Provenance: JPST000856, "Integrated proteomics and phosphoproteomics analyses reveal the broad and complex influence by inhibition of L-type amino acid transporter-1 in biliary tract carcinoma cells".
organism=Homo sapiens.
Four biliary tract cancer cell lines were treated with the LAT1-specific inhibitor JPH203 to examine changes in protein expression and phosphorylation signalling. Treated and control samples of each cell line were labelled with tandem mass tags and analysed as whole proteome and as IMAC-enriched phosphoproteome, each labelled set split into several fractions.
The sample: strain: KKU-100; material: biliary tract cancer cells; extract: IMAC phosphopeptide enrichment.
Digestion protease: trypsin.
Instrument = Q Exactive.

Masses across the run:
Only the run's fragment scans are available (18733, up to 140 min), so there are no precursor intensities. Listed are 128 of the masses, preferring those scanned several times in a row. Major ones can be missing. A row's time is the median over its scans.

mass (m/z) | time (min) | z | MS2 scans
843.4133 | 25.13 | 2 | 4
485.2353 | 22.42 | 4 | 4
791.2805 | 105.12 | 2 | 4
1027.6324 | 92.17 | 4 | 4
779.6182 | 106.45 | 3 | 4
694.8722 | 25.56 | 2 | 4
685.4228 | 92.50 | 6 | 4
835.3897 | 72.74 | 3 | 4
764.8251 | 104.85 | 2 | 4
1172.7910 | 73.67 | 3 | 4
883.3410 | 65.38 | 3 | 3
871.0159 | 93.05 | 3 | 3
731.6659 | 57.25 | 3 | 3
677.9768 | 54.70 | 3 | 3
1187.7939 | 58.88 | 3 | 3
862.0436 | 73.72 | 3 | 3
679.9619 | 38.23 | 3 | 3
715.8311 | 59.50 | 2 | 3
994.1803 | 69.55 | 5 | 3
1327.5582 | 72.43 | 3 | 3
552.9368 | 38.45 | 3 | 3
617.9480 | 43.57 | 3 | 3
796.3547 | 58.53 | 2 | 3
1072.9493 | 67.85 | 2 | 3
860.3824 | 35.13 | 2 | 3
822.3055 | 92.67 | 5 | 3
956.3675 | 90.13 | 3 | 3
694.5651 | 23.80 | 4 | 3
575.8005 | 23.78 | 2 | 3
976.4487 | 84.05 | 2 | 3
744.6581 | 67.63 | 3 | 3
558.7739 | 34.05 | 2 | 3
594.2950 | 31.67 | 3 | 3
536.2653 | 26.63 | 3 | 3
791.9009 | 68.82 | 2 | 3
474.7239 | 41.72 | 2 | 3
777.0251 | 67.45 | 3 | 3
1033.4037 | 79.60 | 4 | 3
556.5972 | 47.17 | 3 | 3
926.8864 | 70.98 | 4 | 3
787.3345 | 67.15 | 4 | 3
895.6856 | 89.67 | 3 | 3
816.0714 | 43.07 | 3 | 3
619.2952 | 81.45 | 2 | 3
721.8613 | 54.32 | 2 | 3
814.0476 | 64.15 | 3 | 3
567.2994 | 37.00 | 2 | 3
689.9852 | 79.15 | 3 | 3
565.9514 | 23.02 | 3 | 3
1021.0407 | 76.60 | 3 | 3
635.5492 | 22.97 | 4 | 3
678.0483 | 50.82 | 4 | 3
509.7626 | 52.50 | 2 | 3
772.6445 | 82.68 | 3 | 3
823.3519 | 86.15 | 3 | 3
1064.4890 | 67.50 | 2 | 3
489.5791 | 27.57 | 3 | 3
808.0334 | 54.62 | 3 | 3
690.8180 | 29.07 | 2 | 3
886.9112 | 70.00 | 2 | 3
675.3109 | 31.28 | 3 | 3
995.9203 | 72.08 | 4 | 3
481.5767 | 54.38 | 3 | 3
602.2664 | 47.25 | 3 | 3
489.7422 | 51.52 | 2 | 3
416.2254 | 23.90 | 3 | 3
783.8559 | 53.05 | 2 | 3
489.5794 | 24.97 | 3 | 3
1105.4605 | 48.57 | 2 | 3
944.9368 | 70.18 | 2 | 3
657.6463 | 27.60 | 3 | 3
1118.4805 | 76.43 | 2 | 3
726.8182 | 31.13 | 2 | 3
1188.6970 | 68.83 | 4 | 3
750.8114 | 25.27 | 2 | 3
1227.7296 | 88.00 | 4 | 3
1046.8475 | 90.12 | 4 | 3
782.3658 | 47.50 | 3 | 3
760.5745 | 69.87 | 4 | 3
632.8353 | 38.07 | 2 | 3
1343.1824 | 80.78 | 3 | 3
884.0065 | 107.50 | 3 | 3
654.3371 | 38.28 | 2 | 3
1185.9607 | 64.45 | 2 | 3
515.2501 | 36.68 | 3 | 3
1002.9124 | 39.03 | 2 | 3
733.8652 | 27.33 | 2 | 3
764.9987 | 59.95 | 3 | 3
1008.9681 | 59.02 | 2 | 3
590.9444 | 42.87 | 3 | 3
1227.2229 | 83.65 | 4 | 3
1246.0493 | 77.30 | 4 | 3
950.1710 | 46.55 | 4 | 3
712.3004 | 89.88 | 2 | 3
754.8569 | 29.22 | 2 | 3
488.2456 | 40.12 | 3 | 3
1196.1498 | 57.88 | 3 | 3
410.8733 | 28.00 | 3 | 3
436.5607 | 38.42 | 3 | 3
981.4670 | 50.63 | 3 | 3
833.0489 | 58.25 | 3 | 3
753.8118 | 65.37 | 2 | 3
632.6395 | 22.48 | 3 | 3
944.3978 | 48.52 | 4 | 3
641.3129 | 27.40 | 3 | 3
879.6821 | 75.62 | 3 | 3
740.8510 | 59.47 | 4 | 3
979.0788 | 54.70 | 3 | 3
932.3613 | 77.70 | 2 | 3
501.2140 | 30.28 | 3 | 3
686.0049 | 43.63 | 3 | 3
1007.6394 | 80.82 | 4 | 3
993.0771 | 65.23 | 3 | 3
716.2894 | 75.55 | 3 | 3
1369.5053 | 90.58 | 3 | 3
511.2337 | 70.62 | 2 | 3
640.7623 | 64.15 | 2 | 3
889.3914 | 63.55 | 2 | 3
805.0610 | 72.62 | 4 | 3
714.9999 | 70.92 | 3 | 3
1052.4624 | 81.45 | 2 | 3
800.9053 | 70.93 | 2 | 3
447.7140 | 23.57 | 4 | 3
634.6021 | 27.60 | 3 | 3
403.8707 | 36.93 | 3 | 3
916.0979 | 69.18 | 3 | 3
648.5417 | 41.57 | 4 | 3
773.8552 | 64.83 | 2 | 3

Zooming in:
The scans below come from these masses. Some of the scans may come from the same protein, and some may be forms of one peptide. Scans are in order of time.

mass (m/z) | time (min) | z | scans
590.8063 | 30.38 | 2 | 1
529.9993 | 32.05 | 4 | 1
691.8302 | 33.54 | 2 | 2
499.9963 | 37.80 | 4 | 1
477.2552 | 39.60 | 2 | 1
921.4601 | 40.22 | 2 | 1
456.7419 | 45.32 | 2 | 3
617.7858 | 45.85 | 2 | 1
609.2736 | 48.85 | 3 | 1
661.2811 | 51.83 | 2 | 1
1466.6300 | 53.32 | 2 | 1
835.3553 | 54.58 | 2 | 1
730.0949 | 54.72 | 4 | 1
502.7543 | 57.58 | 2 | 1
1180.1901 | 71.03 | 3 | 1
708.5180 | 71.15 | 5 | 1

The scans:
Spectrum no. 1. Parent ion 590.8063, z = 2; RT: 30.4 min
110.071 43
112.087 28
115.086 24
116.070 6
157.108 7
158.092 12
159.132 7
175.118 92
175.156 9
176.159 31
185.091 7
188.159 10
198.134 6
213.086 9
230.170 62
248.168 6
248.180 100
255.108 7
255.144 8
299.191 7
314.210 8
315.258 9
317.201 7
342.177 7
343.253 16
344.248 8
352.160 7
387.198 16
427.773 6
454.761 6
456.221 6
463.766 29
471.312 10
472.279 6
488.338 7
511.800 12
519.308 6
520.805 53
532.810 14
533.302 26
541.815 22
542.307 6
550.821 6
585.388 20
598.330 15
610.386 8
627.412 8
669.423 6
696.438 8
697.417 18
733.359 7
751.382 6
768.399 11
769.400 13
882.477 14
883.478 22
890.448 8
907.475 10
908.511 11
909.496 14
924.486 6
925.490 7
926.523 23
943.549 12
Shortlist:
- [TMT6plex]-LQRS[Phospho]PDR [firm, 98%]
Protein: Bromodomain and PHD finger-containing protein 3 (BRPF3, Q9ULD4)
Fragment matches:
* 175.118 = y1
* 387.198 = y3
* 343.253 = b1
* 471.312 = b2
* 627.412 = b3
* 157.108 = y1-H2O
* 158.092 = y1-NH3
* 456.221 = y4-H3PO4
* 610.386 = b3-NH3
* 696.438 = b4-H3PO4
* 908.511 = b6-H3PO4
* 454.761 = b6-H3PO4(2+)
* 315.258 = a1
* 541.815 = p-H3PO4(2+)
* 112.087 = Imm-R-NH3
* 230.170 = cleaved tag

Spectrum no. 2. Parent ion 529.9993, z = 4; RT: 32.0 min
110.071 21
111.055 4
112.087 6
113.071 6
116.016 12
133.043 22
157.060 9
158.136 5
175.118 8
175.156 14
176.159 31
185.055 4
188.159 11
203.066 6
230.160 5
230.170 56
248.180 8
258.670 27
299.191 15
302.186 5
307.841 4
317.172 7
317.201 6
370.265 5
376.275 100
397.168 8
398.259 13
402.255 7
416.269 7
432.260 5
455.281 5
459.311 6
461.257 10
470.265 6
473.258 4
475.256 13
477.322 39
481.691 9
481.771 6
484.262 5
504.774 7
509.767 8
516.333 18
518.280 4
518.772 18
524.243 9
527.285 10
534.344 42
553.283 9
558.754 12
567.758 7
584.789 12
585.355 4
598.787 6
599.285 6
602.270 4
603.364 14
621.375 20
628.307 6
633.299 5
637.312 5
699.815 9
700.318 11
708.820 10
Shortlist:
- [TMT6plex]-S[Phospho]VHREESC[Carbamidomethyl]SDSGTK[TMT6plex] [good, 95%]
Protein: Calmodulin-regulated spectrin-associated protein 1 (CAMSAP1, Q5T5Y3)
Fragment matches:
* 376.275 = y1
* 477.322 = y2
* 534.344 = y3
* 621.375 = y4
* 397.168 = b1
* 633.299 = b3
* 524.243 = b6(2+)
* 567.758 = b7(2+)
* 459.311 = y2-H2O
* 230.160 = y2-H2O(2+)
* 516.333 = y3-H2O
* 258.670 = y3-H2O(2+)
* 603.364 = y4-H2O
* 302.186 = y4-H2O(2+)
* 398.259 = b2-H3PO4
* 475.256 = b6-H3PO4(2+)
* 518.772 = b7-H3PO4(2+)
* 558.754 = b7-H2O(2+)
* 598.787 = b8-H3PO4(2+)
* 699.815 = b10-H3PO4(2+)
* 185.055 = internal SD-H2O
* 203.066 = internal SD
* 110.071 = Imm-H
* 112.087 = Imm-R-NH3
* 133.043 = Imm-C(cam)
* 230.170 = cleaved tag
* 599.285 = b8-H3PO4(2+) M+1
* 700.318 = b10-H3PO4(2+) M+1

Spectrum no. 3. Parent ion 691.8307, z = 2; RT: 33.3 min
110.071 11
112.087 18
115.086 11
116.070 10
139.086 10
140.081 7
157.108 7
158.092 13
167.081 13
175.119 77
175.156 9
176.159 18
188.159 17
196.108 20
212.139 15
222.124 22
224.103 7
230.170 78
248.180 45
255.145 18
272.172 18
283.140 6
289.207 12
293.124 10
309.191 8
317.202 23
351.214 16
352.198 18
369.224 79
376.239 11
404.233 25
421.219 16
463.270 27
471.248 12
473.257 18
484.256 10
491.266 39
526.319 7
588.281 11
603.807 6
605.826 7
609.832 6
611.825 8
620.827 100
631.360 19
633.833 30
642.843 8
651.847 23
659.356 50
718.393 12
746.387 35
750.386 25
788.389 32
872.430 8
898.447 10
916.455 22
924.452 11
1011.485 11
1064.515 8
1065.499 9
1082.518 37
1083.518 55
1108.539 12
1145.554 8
Shortlist:
- [TMT6plex]-SSSPASTS[Phospho]PPR [good, 95%]
Protein: T-complex protein 11-like protein 2 (TCP11L2, Q8N4U5)
Fragment matches:
* 175.119 = y1
* 272.172 = y2
* 369.224 = y3
* 317.202 = b1
* 404.233 = b2
* 491.266 = b3
* 659.356 = b5
* 746.387 = b6
* 157.108 = y1-H2O
* 158.092 = y1-NH3
* 255.145 = y2-NH3
* 351.214 = y3-H2O
* 352.198 = y3-NH3
* 473.257 = b3-H2O
* 916.455 = b8-H3PO4
* 289.207 = a1
* 376.239 = a2
* 463.270 = a3
* 631.360 = a5
* 718.393 = a6
* 642.843 = p-H3PO4(2+)
* 112.087 = Imm-R-NH3
* 230.170 = cleaved tag

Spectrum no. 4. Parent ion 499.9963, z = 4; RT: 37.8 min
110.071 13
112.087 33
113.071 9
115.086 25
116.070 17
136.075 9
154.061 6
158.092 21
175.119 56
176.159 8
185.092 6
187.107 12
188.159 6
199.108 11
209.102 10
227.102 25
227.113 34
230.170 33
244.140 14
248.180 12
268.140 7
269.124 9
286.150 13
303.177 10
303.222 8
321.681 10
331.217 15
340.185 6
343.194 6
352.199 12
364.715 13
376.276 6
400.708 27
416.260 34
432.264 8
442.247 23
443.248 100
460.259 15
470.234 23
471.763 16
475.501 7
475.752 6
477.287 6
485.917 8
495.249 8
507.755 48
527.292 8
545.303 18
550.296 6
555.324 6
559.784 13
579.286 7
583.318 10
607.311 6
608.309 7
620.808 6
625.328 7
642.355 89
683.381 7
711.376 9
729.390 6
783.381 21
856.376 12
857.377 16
Shortlist:
- [TMT6plex]-TES[Phospho]RDVDSRPEIQR [firm, 98%]
Protein: CKLF-like MARVEL transmembrane domain-containing protein 4 (CMTM4, Q8IZR5)
Fragment matches:
* 175.119 = y1
* 303.177 = y2
* 416.260 = y3
* 545.303 = y4
* 642.355 = y5
* 321.681 = y5(2+)
* 443.248 = y7(2+)
* 550.296 = y9(2+)
* 331.217 = b1
* 460.259 = b2
* 158.092 = y1-NH3
* 286.150 = y2-NH3
* 527.292 = y4-H2O
* 625.328 = y5-NH3
* 442.247 = b2-H2O
* 343.194 = b4-H3PO4(2+)
* 400.708 = b5-H3PO4(2+)
* 507.755 = b7-H3PO4(2+)
* 303.222 = a1
* 432.264 = a2
* 475.501 = p-H3PO4(4+)
* 199.108 = internal PE-CO
* 227.102 = internal PE
* 244.140 = internal SR
* 340.185 = internal PEI
* 470.234 = internal SRPE
* 112.087 = Imm-R-NH3
* 230.170 = cleaved tag
* 475.752 = p-H3PO4(4+) M+1

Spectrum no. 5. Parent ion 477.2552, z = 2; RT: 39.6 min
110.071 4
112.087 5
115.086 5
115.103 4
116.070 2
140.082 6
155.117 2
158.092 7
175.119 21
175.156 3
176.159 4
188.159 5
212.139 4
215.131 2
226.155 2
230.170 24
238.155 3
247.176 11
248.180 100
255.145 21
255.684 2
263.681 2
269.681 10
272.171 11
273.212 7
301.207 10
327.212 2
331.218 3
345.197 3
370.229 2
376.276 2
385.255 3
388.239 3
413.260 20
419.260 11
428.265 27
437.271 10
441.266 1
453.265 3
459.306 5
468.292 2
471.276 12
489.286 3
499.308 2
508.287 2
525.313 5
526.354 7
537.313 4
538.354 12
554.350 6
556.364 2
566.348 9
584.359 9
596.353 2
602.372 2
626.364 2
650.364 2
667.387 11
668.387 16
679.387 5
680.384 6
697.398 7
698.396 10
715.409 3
Shortlist:
- [Acetyl]-M[Oxidation]PAPRAPR [tentative, 55%]
Protein: Tricarboxylate transport protein, mitochondrial (SLC25A1, P53007), if the peptide is right
Fragment matches:
* 175.119 = y1
* 272.171 = y2
* 499.308 = y4
* 596.353 = y5
* 667.387 = y6
* 158.092 = y1-NH3
* 255.145 = y2-NH3
* 650.364 = y6-NH3
* 112.087 = Imm-R-NH3

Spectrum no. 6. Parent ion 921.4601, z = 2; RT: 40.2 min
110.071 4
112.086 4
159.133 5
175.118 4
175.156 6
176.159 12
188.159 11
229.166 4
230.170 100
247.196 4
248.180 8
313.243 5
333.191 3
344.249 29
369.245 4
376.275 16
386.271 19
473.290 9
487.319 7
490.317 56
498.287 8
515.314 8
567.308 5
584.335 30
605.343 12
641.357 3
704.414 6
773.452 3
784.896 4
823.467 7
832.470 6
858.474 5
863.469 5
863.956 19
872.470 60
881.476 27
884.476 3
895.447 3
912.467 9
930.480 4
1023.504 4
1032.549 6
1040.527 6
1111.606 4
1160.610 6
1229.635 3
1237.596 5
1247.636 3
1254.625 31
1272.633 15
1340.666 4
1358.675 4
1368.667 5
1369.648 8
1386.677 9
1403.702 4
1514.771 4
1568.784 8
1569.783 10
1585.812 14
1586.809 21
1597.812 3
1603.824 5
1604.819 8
Shortlist:
- [TMT6plex]-RES[Phospho]GAAEQVDNK[TMT6plex] [firm, 99%]
Protein: Rabankyrin-5 (ANKFY1, Q9P2R3)
Fragment matches:
* 376.275 = y1
* 490.317 = y2
* 605.343 = y3
* 704.414 = y4
* 832.470 = y5
* 1032.549 = y7
* 1160.610 = y9
* 386.271 = b1
* 515.314 = b2
* 473.290 = y2-NH3
* 1229.635 = y10-H3PO4
* 1358.675 = y11-H3PO4
* 498.287 = b2-NH3
* 584.335 = b3-H3PO4
* 641.357 = b4-H3PO4
* 1040.527 = b8-H3PO4
* 1254.625 = b10-H3PO4
* 1368.667 = b11-H3PO4
* 487.319 = a2
* 872.470 = p-H3PO4(2+)
* 112.086 = Imm-R-NH3
* 230.170 = cleaved tag

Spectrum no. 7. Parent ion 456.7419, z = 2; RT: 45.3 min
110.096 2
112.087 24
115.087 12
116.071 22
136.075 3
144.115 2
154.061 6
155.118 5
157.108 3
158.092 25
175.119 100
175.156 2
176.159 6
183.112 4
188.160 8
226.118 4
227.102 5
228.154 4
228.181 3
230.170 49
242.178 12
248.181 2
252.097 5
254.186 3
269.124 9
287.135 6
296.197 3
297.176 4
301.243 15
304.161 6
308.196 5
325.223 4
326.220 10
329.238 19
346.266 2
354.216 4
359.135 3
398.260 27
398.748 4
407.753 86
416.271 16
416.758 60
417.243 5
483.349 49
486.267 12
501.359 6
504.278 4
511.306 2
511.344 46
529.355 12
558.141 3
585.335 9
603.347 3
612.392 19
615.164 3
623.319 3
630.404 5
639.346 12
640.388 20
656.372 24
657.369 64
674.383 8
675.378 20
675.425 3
Shortlist: unknown

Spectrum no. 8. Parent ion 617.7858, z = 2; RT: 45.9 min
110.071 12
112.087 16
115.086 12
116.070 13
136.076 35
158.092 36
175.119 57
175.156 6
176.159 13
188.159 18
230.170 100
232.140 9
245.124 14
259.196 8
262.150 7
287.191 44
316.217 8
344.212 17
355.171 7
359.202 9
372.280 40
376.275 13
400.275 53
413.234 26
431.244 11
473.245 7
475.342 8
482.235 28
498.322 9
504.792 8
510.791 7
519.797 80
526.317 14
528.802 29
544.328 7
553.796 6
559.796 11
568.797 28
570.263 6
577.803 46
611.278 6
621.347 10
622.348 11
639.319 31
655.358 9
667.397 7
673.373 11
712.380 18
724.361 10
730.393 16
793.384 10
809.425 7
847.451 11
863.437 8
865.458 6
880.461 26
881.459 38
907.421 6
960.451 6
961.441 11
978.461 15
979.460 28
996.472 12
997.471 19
Shortlist:
- [TMT6plex]-NS[Phospho]LEGYSR [firm, 99%]
Protein: Putative RNA-binding protein 15B (RBM15B, Q8NDT2)
Fragment matches:
* 175.119 = y1
* 262.150 = y2
* 482.235 = y4
* 611.278 = y5
* 724.361 = y6
* 344.212 = b1
* 158.092 = y1-NH3
* 245.124 = y2-NH3
* 793.384 = y7-H3PO4
* 413.234 = b2-H3PO4
* 526.317 = b3-H3PO4
* 655.358 = b4-H3PO4
* 712.380 = b5-H3PO4
* 316.217 = a1
* 568.797 = p-H3PO4(2+)
* 112.087 = Imm-R-NH3
* 136.076 = Imm-Y
* 230.170 = cleaved tag

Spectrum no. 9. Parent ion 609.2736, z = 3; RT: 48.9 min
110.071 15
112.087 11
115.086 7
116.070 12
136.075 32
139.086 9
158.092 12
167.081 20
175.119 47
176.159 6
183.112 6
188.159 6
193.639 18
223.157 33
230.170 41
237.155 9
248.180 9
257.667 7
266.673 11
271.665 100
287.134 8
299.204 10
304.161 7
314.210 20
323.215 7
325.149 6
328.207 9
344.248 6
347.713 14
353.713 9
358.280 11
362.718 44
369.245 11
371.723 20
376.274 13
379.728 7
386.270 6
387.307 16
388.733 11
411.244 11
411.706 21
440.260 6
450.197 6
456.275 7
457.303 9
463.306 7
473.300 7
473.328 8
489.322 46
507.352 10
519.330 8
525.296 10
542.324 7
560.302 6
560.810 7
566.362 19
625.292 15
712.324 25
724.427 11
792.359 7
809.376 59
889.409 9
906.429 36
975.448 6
Shortlist:
- [TMT6plex]-RSS[Phospho]LS[Phospho]PPSSAYER [firm, 99%]
Protein: Histone-lysine N-methyltransferase SETD2 (SETD2, Q9BYW2)
Fragment matches:
* 175.119 = y1
* 304.161 = y2
* 625.292 = y5
* 712.324 = y6
* 809.376 = y7
* 906.429 = y8
* 386.270 = b1
* 193.639 = b1(2+)
* 473.300 = b2
* 237.155 = b2(2+)
* 158.092 = y1-NH3
* 287.134 = y2-NH3
* 450.197 = y3-NH3
* 889.409 = y8-NH3
* 975.448 = y9-H3PO4
* 456.275 = b2-NH3
* 542.324 = b3-H3PO4
* 271.665 = b3-H3PO4(2+)
* 328.207 = b4-H3PO4(2+)
* 411.706 = b5-H3PO4(2+)
* 112.087 = Imm-R-NH3
* 136.075 = Imm-Y
* 230.170 = cleaved tag

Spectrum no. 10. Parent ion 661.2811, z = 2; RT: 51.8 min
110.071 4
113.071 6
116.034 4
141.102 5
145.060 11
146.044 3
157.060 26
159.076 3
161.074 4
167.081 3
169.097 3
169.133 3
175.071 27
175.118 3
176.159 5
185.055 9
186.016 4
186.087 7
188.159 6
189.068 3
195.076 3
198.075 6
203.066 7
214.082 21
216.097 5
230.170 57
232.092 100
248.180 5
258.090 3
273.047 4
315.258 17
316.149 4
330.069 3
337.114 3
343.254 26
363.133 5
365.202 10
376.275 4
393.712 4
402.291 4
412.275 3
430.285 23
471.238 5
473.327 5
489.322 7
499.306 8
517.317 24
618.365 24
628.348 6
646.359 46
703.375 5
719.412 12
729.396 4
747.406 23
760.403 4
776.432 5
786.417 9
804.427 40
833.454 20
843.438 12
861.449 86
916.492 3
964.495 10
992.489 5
Shortlist:
- [TMT6plex]-LSSETGGMGSS[Phospho] [fair, 65%]
- [TMT6plex]-LSSETGGMGS[Phospho]S [speculative, 30%]
The site of the modification is ambiguous.
Protein: Poly(rC)-binding protein 2 (PCBP2, Q15366)
Fragment matches for the leading candidate:
* 186.016 = y1
* 273.047 = y2
* 330.069 = y3
* 343.254 = b1
* 430.285 = b2
* 517.317 = b3
* 646.359 = b4
* 747.406 = b5
* 804.427 = b6
* 861.449 = b7
* 992.489 = b8
* 175.071 = y2-H3PO4
* 232.092 = y3-H3PO4
* 363.133 = y4-H3PO4
* 412.275 = b2-H2O
* 499.306 = b3-H2O
* 628.348 = b4-H2O
* 729.396 = b5-H2O
* 786.417 = b6-H2O
* 843.438 = b7-H2O
* 315.258 = a1
* 402.291 = a2
* 489.322 = a3
* 618.365 = a4
* 719.412 = a5
* 776.432 = a6
* 833.454 = a7
* 964.495 = a8
* 145.060 = internal GS
* 159.076 = internal TG
* 161.074 = internal GM-CO
* 189.068 = internal GM
* 216.097 = internal TGG
* 230.170 = cleaved tag

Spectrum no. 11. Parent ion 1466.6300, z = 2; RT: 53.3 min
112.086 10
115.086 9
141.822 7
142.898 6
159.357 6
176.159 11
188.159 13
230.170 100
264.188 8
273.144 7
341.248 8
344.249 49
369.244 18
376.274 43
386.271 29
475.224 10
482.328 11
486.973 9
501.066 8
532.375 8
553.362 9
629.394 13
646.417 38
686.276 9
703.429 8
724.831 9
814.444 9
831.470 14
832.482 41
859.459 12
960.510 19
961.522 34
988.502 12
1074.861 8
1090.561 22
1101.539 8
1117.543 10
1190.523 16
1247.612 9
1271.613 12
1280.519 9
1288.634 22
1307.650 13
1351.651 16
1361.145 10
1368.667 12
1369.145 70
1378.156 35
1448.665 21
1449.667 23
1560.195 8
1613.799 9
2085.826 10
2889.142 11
Shortlist:
- [TMT6plex]-RIAC[Carbamidomethyl]EEEFS[Phospho]DS[Phospho]EEEGEGGRK[TMT6plex] [firm, 99%]
Protein: Histone deacetylase 1 (HDAC1, Q13547)
Fragment matches:
* 376.274 = y1
* 532.375 = y2
* 646.417 = y4
* 832.482 = y6
* 961.522 = y7
* 1090.561 = y8
* 386.271 = b1
* 859.459 = b5
* 988.502 = b6
* 1117.543 = b7
* 629.394 = y4-NH3
* 1288.634 = y10-H3PO4
* 482.328 = b2-NH3
* 553.362 = b3-NH3
* 1448.665 = b10-H3PO4
* 724.831 = b10-H3PO4(2+)
* 831.470 = a5
* 960.510 = a6
* 112.086 = Imm-R-NH3
* 230.170 = cleaved tag
* 1449.667 = b10-H3PO4 M+1

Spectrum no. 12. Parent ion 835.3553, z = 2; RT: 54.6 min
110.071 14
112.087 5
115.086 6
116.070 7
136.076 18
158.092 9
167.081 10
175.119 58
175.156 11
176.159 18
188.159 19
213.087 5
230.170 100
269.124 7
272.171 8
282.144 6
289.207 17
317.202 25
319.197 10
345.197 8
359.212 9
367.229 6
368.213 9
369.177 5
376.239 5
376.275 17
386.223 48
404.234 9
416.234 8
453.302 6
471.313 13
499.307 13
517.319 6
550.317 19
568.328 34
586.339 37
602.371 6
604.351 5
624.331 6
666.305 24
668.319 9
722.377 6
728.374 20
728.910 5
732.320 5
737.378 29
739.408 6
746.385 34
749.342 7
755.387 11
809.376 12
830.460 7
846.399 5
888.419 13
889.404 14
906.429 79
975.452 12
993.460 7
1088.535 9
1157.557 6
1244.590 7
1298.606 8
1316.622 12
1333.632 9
Against scan 9, this peptide measures about 156.10 Da lighter. Recurring here: scan 9's y1, y7 and y8. Moved by the same mass: scan 9's b2 to 317.202 (b1 here).
Shortlist:
- [TMT6plex]-SS[Phospho]LS[Phospho]PPSSAYER [good, 95%]
Protein: Histone-lysine N-methyltransferase SETD2 (SETD2, Q9BYW2)
Fragment matches:
* 175.119 = y1
* 809.376 = y7
* 906.429 = y8
* 317.202 = b1
* 158.092 = y1-NH3
* 888.419 = y8-H2O
* 889.404 = y8-NH3
* 975.452 = y9-H3PO4
* 1088.535 = y10-H3PO4
* 386.223 = b2-H3PO4
* 499.307 = b3-H3PO4
* 666.305 = b4-H3PO4
* 289.207 = a1
* 282.144 = internal PPS
* 369.177 = internal PPSS
* 112.087 = Imm-R-NH3
* 136.076 = Imm-Y
* 230.170 = cleaved tag

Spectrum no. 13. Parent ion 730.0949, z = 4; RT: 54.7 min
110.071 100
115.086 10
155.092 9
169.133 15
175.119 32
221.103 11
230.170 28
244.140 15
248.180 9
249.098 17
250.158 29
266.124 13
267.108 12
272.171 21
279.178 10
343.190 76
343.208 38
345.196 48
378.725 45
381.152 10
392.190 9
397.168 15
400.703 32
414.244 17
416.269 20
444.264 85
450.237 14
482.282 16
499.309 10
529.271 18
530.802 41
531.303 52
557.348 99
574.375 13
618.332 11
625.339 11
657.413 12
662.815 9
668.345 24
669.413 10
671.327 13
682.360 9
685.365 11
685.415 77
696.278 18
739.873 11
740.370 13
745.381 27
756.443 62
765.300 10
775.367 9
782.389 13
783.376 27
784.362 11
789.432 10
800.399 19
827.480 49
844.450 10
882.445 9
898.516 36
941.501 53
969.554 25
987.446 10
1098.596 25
Shortlist:
- [TMT6plex]-DVLQAAAAEHQDQGQEVN[Deamidated]GEVRS[Phospho]R [good, 90%]
Protein: Golgin subfamily A member 3 (GOLGA3, Q08378)
Fragment matches:
* 175.119 = y1
* 345.196 = b1
* 444.264 = b2
* 557.348 = b3
* 756.443 = b5
* 827.480 = b6
* 898.516 = b7
* 969.554 = b8
* 1098.596 = b9
* 618.332 = b10(2+)
* 682.360 = b11(2+)
* 739.873 = b12(2+)
* 244.140 = y2-H3PO4
* 499.309 = y4-H3PO4
* 250.158 = y4-H3PO4(2+)
* 343.190 = y6-H3PO4(2+)
* 800.399 = y7-H3PO4
* 400.703 = y7-H3PO4(2+)
* 450.237 = y8-H3PO4(2+)
* 671.327 = y12-H3PO4(2+)
* 416.269 = a2
* 249.098 = internal EH-H2O
* 266.124 = internal HQ
* 267.108 = internal EH
* 381.152 = internal HQD
* 110.071 = Imm-H
* 230.170 = cleaved tag
* 740.370 = b12(2+) M+1

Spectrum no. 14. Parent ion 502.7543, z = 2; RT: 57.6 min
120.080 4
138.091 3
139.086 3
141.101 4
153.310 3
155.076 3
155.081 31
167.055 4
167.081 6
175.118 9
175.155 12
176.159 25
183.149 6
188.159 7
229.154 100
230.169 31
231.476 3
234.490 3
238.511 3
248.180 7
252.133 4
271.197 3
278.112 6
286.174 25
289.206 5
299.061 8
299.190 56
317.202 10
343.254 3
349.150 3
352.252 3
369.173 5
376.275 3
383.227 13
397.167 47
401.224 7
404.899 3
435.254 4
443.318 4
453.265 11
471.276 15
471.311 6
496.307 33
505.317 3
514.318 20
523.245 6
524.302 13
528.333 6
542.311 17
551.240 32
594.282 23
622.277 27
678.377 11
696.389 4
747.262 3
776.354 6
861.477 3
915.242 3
Shortlist:
- [TMT6plex]-S[Phospho]PGAPGPL [firm, 99%]
Protein: Zyxin (ZYX, Q15942)
Fragment matches:
* 229.154 = y2
* 286.174 = y3
* 383.227 = y4
* 397.167 = b1
* 551.240 = b3
* 622.277 = b4
* 776.354 = b6
* 453.265 = b3-H3PO4
* 524.302 = b4-H3PO4
* 678.377 = b6-H3PO4
* 369.173 = a1
* 523.245 = a3
* 594.282 = a4
* 155.081 = internal PG
* 252.133 = internal PGP
* 230.169 = cleaved tag

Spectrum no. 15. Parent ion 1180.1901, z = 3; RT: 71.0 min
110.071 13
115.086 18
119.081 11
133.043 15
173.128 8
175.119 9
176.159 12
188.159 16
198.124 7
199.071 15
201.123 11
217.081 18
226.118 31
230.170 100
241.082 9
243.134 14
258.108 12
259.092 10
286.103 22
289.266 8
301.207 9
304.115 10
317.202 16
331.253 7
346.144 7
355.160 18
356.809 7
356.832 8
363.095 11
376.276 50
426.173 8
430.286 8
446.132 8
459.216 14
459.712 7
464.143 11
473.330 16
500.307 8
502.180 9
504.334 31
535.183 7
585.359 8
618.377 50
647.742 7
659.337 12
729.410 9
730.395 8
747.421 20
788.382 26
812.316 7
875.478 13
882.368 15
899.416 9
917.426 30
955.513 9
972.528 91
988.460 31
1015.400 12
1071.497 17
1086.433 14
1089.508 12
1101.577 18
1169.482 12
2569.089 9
Shortlist:
- [TMT6plex]-SIS[Phospho]C[Carbamidomethyl]EEATC[Carbamidomethyl]SDTSESILEEEPQENQK[TMT6plex] [firm, 99%]
Protein: Unconventional prefoldin RPB5 interactor 1 (URI1, O94763)
Fragment matches:
* 376.276 = y1
* 504.334 = y2
* 618.377 = y3
* 747.421 = y4
* 875.478 = y5
* 972.528 = y6
* 1101.577 = y7
* 317.202 = b1
* 430.286 = b2
* 1015.400 = b6
* 1086.433 = b7
* 729.410 = y4-H2O
* 730.395 = y4-NH3
* 955.513 = y6-NH3
* 659.337 = b4-H3PO4
* 788.382 = b5-H3PO4
* 917.426 = b6-H3PO4
* 988.460 = b7-H3PO4
* 1089.508 = b8-H3PO4
* 1169.482 = b8-H2O
* 173.128 = internal SI-CO
* 198.124 = internal PQ-CO
* 199.071 = internal DT-H2O
* 201.123 = internal SI
* 217.081 = internal DT
* 226.118 = internal PQ
* 241.082 = internal EE-H2O
* 243.134 = internal LE
* 258.108 = internal QE
* 259.092 = internal EE
* 286.103 = internal SDT-H2O
* 304.115 = internal SDT
* 355.160 = internal EPQ
* 363.095 = internal C[Carbamidomethyl]SD
* 464.143 = internal TC[Carbamidomethyl]SD
* 133.043 = Imm-C(cam)
* 230.170 = cleaved tag

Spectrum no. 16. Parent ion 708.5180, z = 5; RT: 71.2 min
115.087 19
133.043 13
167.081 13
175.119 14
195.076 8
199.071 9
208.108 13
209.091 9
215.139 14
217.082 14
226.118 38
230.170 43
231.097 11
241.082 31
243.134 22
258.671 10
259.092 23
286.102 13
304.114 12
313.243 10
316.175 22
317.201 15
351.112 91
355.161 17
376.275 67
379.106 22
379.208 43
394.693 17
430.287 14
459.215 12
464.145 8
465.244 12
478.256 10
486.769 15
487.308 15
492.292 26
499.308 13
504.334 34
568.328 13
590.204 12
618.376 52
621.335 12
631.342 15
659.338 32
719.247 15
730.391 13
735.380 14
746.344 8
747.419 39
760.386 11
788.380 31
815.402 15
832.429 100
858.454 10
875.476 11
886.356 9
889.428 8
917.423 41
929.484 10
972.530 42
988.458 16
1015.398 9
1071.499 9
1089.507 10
Same neutral mass as scan 15, in a different charge state and at about the same time. Recurring here: scan 15's b2, b6, y1, y2, y3, y4, y5 and y6.
Shortlist:
- [TMT6plex]-SIS[Phospho]C[Carbamidomethyl]EEATC[Carbamidomethyl]SDTSESILEEEPQENQK[TMT6plex] [firm, 99%]
Protein: Unconventional prefoldin RPB5 interactor 1 (URI1, O94763)
Fragment matches:
* 376.275 = y1
* 504.334 = y2
* 618.376 = y3
* 747.419 = y4
* 875.476 = y5
* 972.530 = y6
* 486.769 = y6(2+)
* 317.201 = b1
* 430.287 = b2
* 886.356 = b5
* 1015.398 = b6
* 487.308 = y2-NH3
* 730.391 = y4-NH3
* 858.454 = y5-NH3
* 478.256 = y6-NH3(2+)
* 499.308 = b3-H3PO4
* 659.338 = b4-H3PO4
* 788.380 = b5-H3PO4
* 917.423 = b6-H3PO4
* 988.458 = b7-H3PO4
* 1089.507 = b8-H3PO4
* 286.102 = internal SDT-H2O
* 304.114 = internal SDT
* 355.161 = internal EPQ
* 464.145 = internal TC[Carbamidomethyl]SD
* 133.043 = Imm-C(cam)
* 230.170 = cleaved tag

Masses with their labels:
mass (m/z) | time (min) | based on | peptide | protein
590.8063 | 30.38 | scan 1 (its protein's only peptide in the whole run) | [TMT6plex]-LQRS[Phospho]PDR | BRPF3 (rests on one peptide)
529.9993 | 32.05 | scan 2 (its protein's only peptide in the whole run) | [TMT6plex]-S[Phospho]VHREESC[Carbamidomethyl]SDSGTK[TMT6plex] | CAMSAP1 (rests on one peptide)
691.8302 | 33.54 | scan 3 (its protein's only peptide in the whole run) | [TMT6plex]-SSSPASTS[Phospho]PPR | TCP11L2 (rests on one peptide)
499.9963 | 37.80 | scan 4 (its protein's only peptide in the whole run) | [TMT6plex]-TES[Phospho]RDVDSRPEIQR | CMTM4 (rests on one peptide)
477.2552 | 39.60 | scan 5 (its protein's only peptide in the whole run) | [Acetyl]-M[Oxidation]PAPRAPR (uncertain) | SLC25A1, if the peptide is right (rests on one peptide)
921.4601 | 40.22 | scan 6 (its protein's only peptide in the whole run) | [TMT6plex]-RES[Phospho]GAAEQVDNK[TMT6plex] | ANKFY1 (rests on one peptide)
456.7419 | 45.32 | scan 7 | unknown | -
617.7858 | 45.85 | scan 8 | [TMT6plex]-NS[Phospho]LEGYSR | RBM15B
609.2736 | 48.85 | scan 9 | [TMT6plex]-RSS[Phospho]LS[Phospho]PPSSAYER | SETD2
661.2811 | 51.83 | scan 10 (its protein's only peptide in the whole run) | [TMT6plex]-LSSETGGMGSS[Phospho] (site uncertain) | PCBP2 (rests on one peptide)
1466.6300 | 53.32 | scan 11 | [TMT6plex]-RIAC[Carbamidomethyl]EEEFS[Phospho]DS[Phospho]EEEGEGGRK[TMT6plex] | HDAC1
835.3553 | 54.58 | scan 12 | [TMT6plex]-SS[Phospho]LS[Phospho]PPSSAYER | SETD2
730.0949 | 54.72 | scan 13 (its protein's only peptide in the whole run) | [TMT6plex]-DVLQAAAAEHQDQGQEVN[Deamidated]GEVRS[Phospho]R | GOLGA3 (rests on one peptide)
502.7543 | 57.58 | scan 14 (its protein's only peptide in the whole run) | [TMT6plex]-S[Phospho]PGAPGPL | ZYX (rests on one peptide)
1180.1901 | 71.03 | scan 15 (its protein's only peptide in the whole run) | [TMT6plex]-SIS[Phospho]C[Carbamidomethyl]EEATC[Carbamidomethyl]SDTSESILEEEPQENQK[TMT6plex] | URI1 (rests on one peptide)
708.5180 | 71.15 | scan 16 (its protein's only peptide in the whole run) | [TMT6plex]-SIS[Phospho]C[Carbamidomethyl]EEATC[Carbamidomethyl]SDTSESILEEEPQENQK[TMT6plex] | URI1 (rests on one peptide)

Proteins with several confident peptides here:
- Scans 9 and 12: 2 peptides of Histone-lysine N-methyltransferase SETD2 (SETD2, Q9BYW2). These scans cover residues 2078-2090 of its 2564 residues.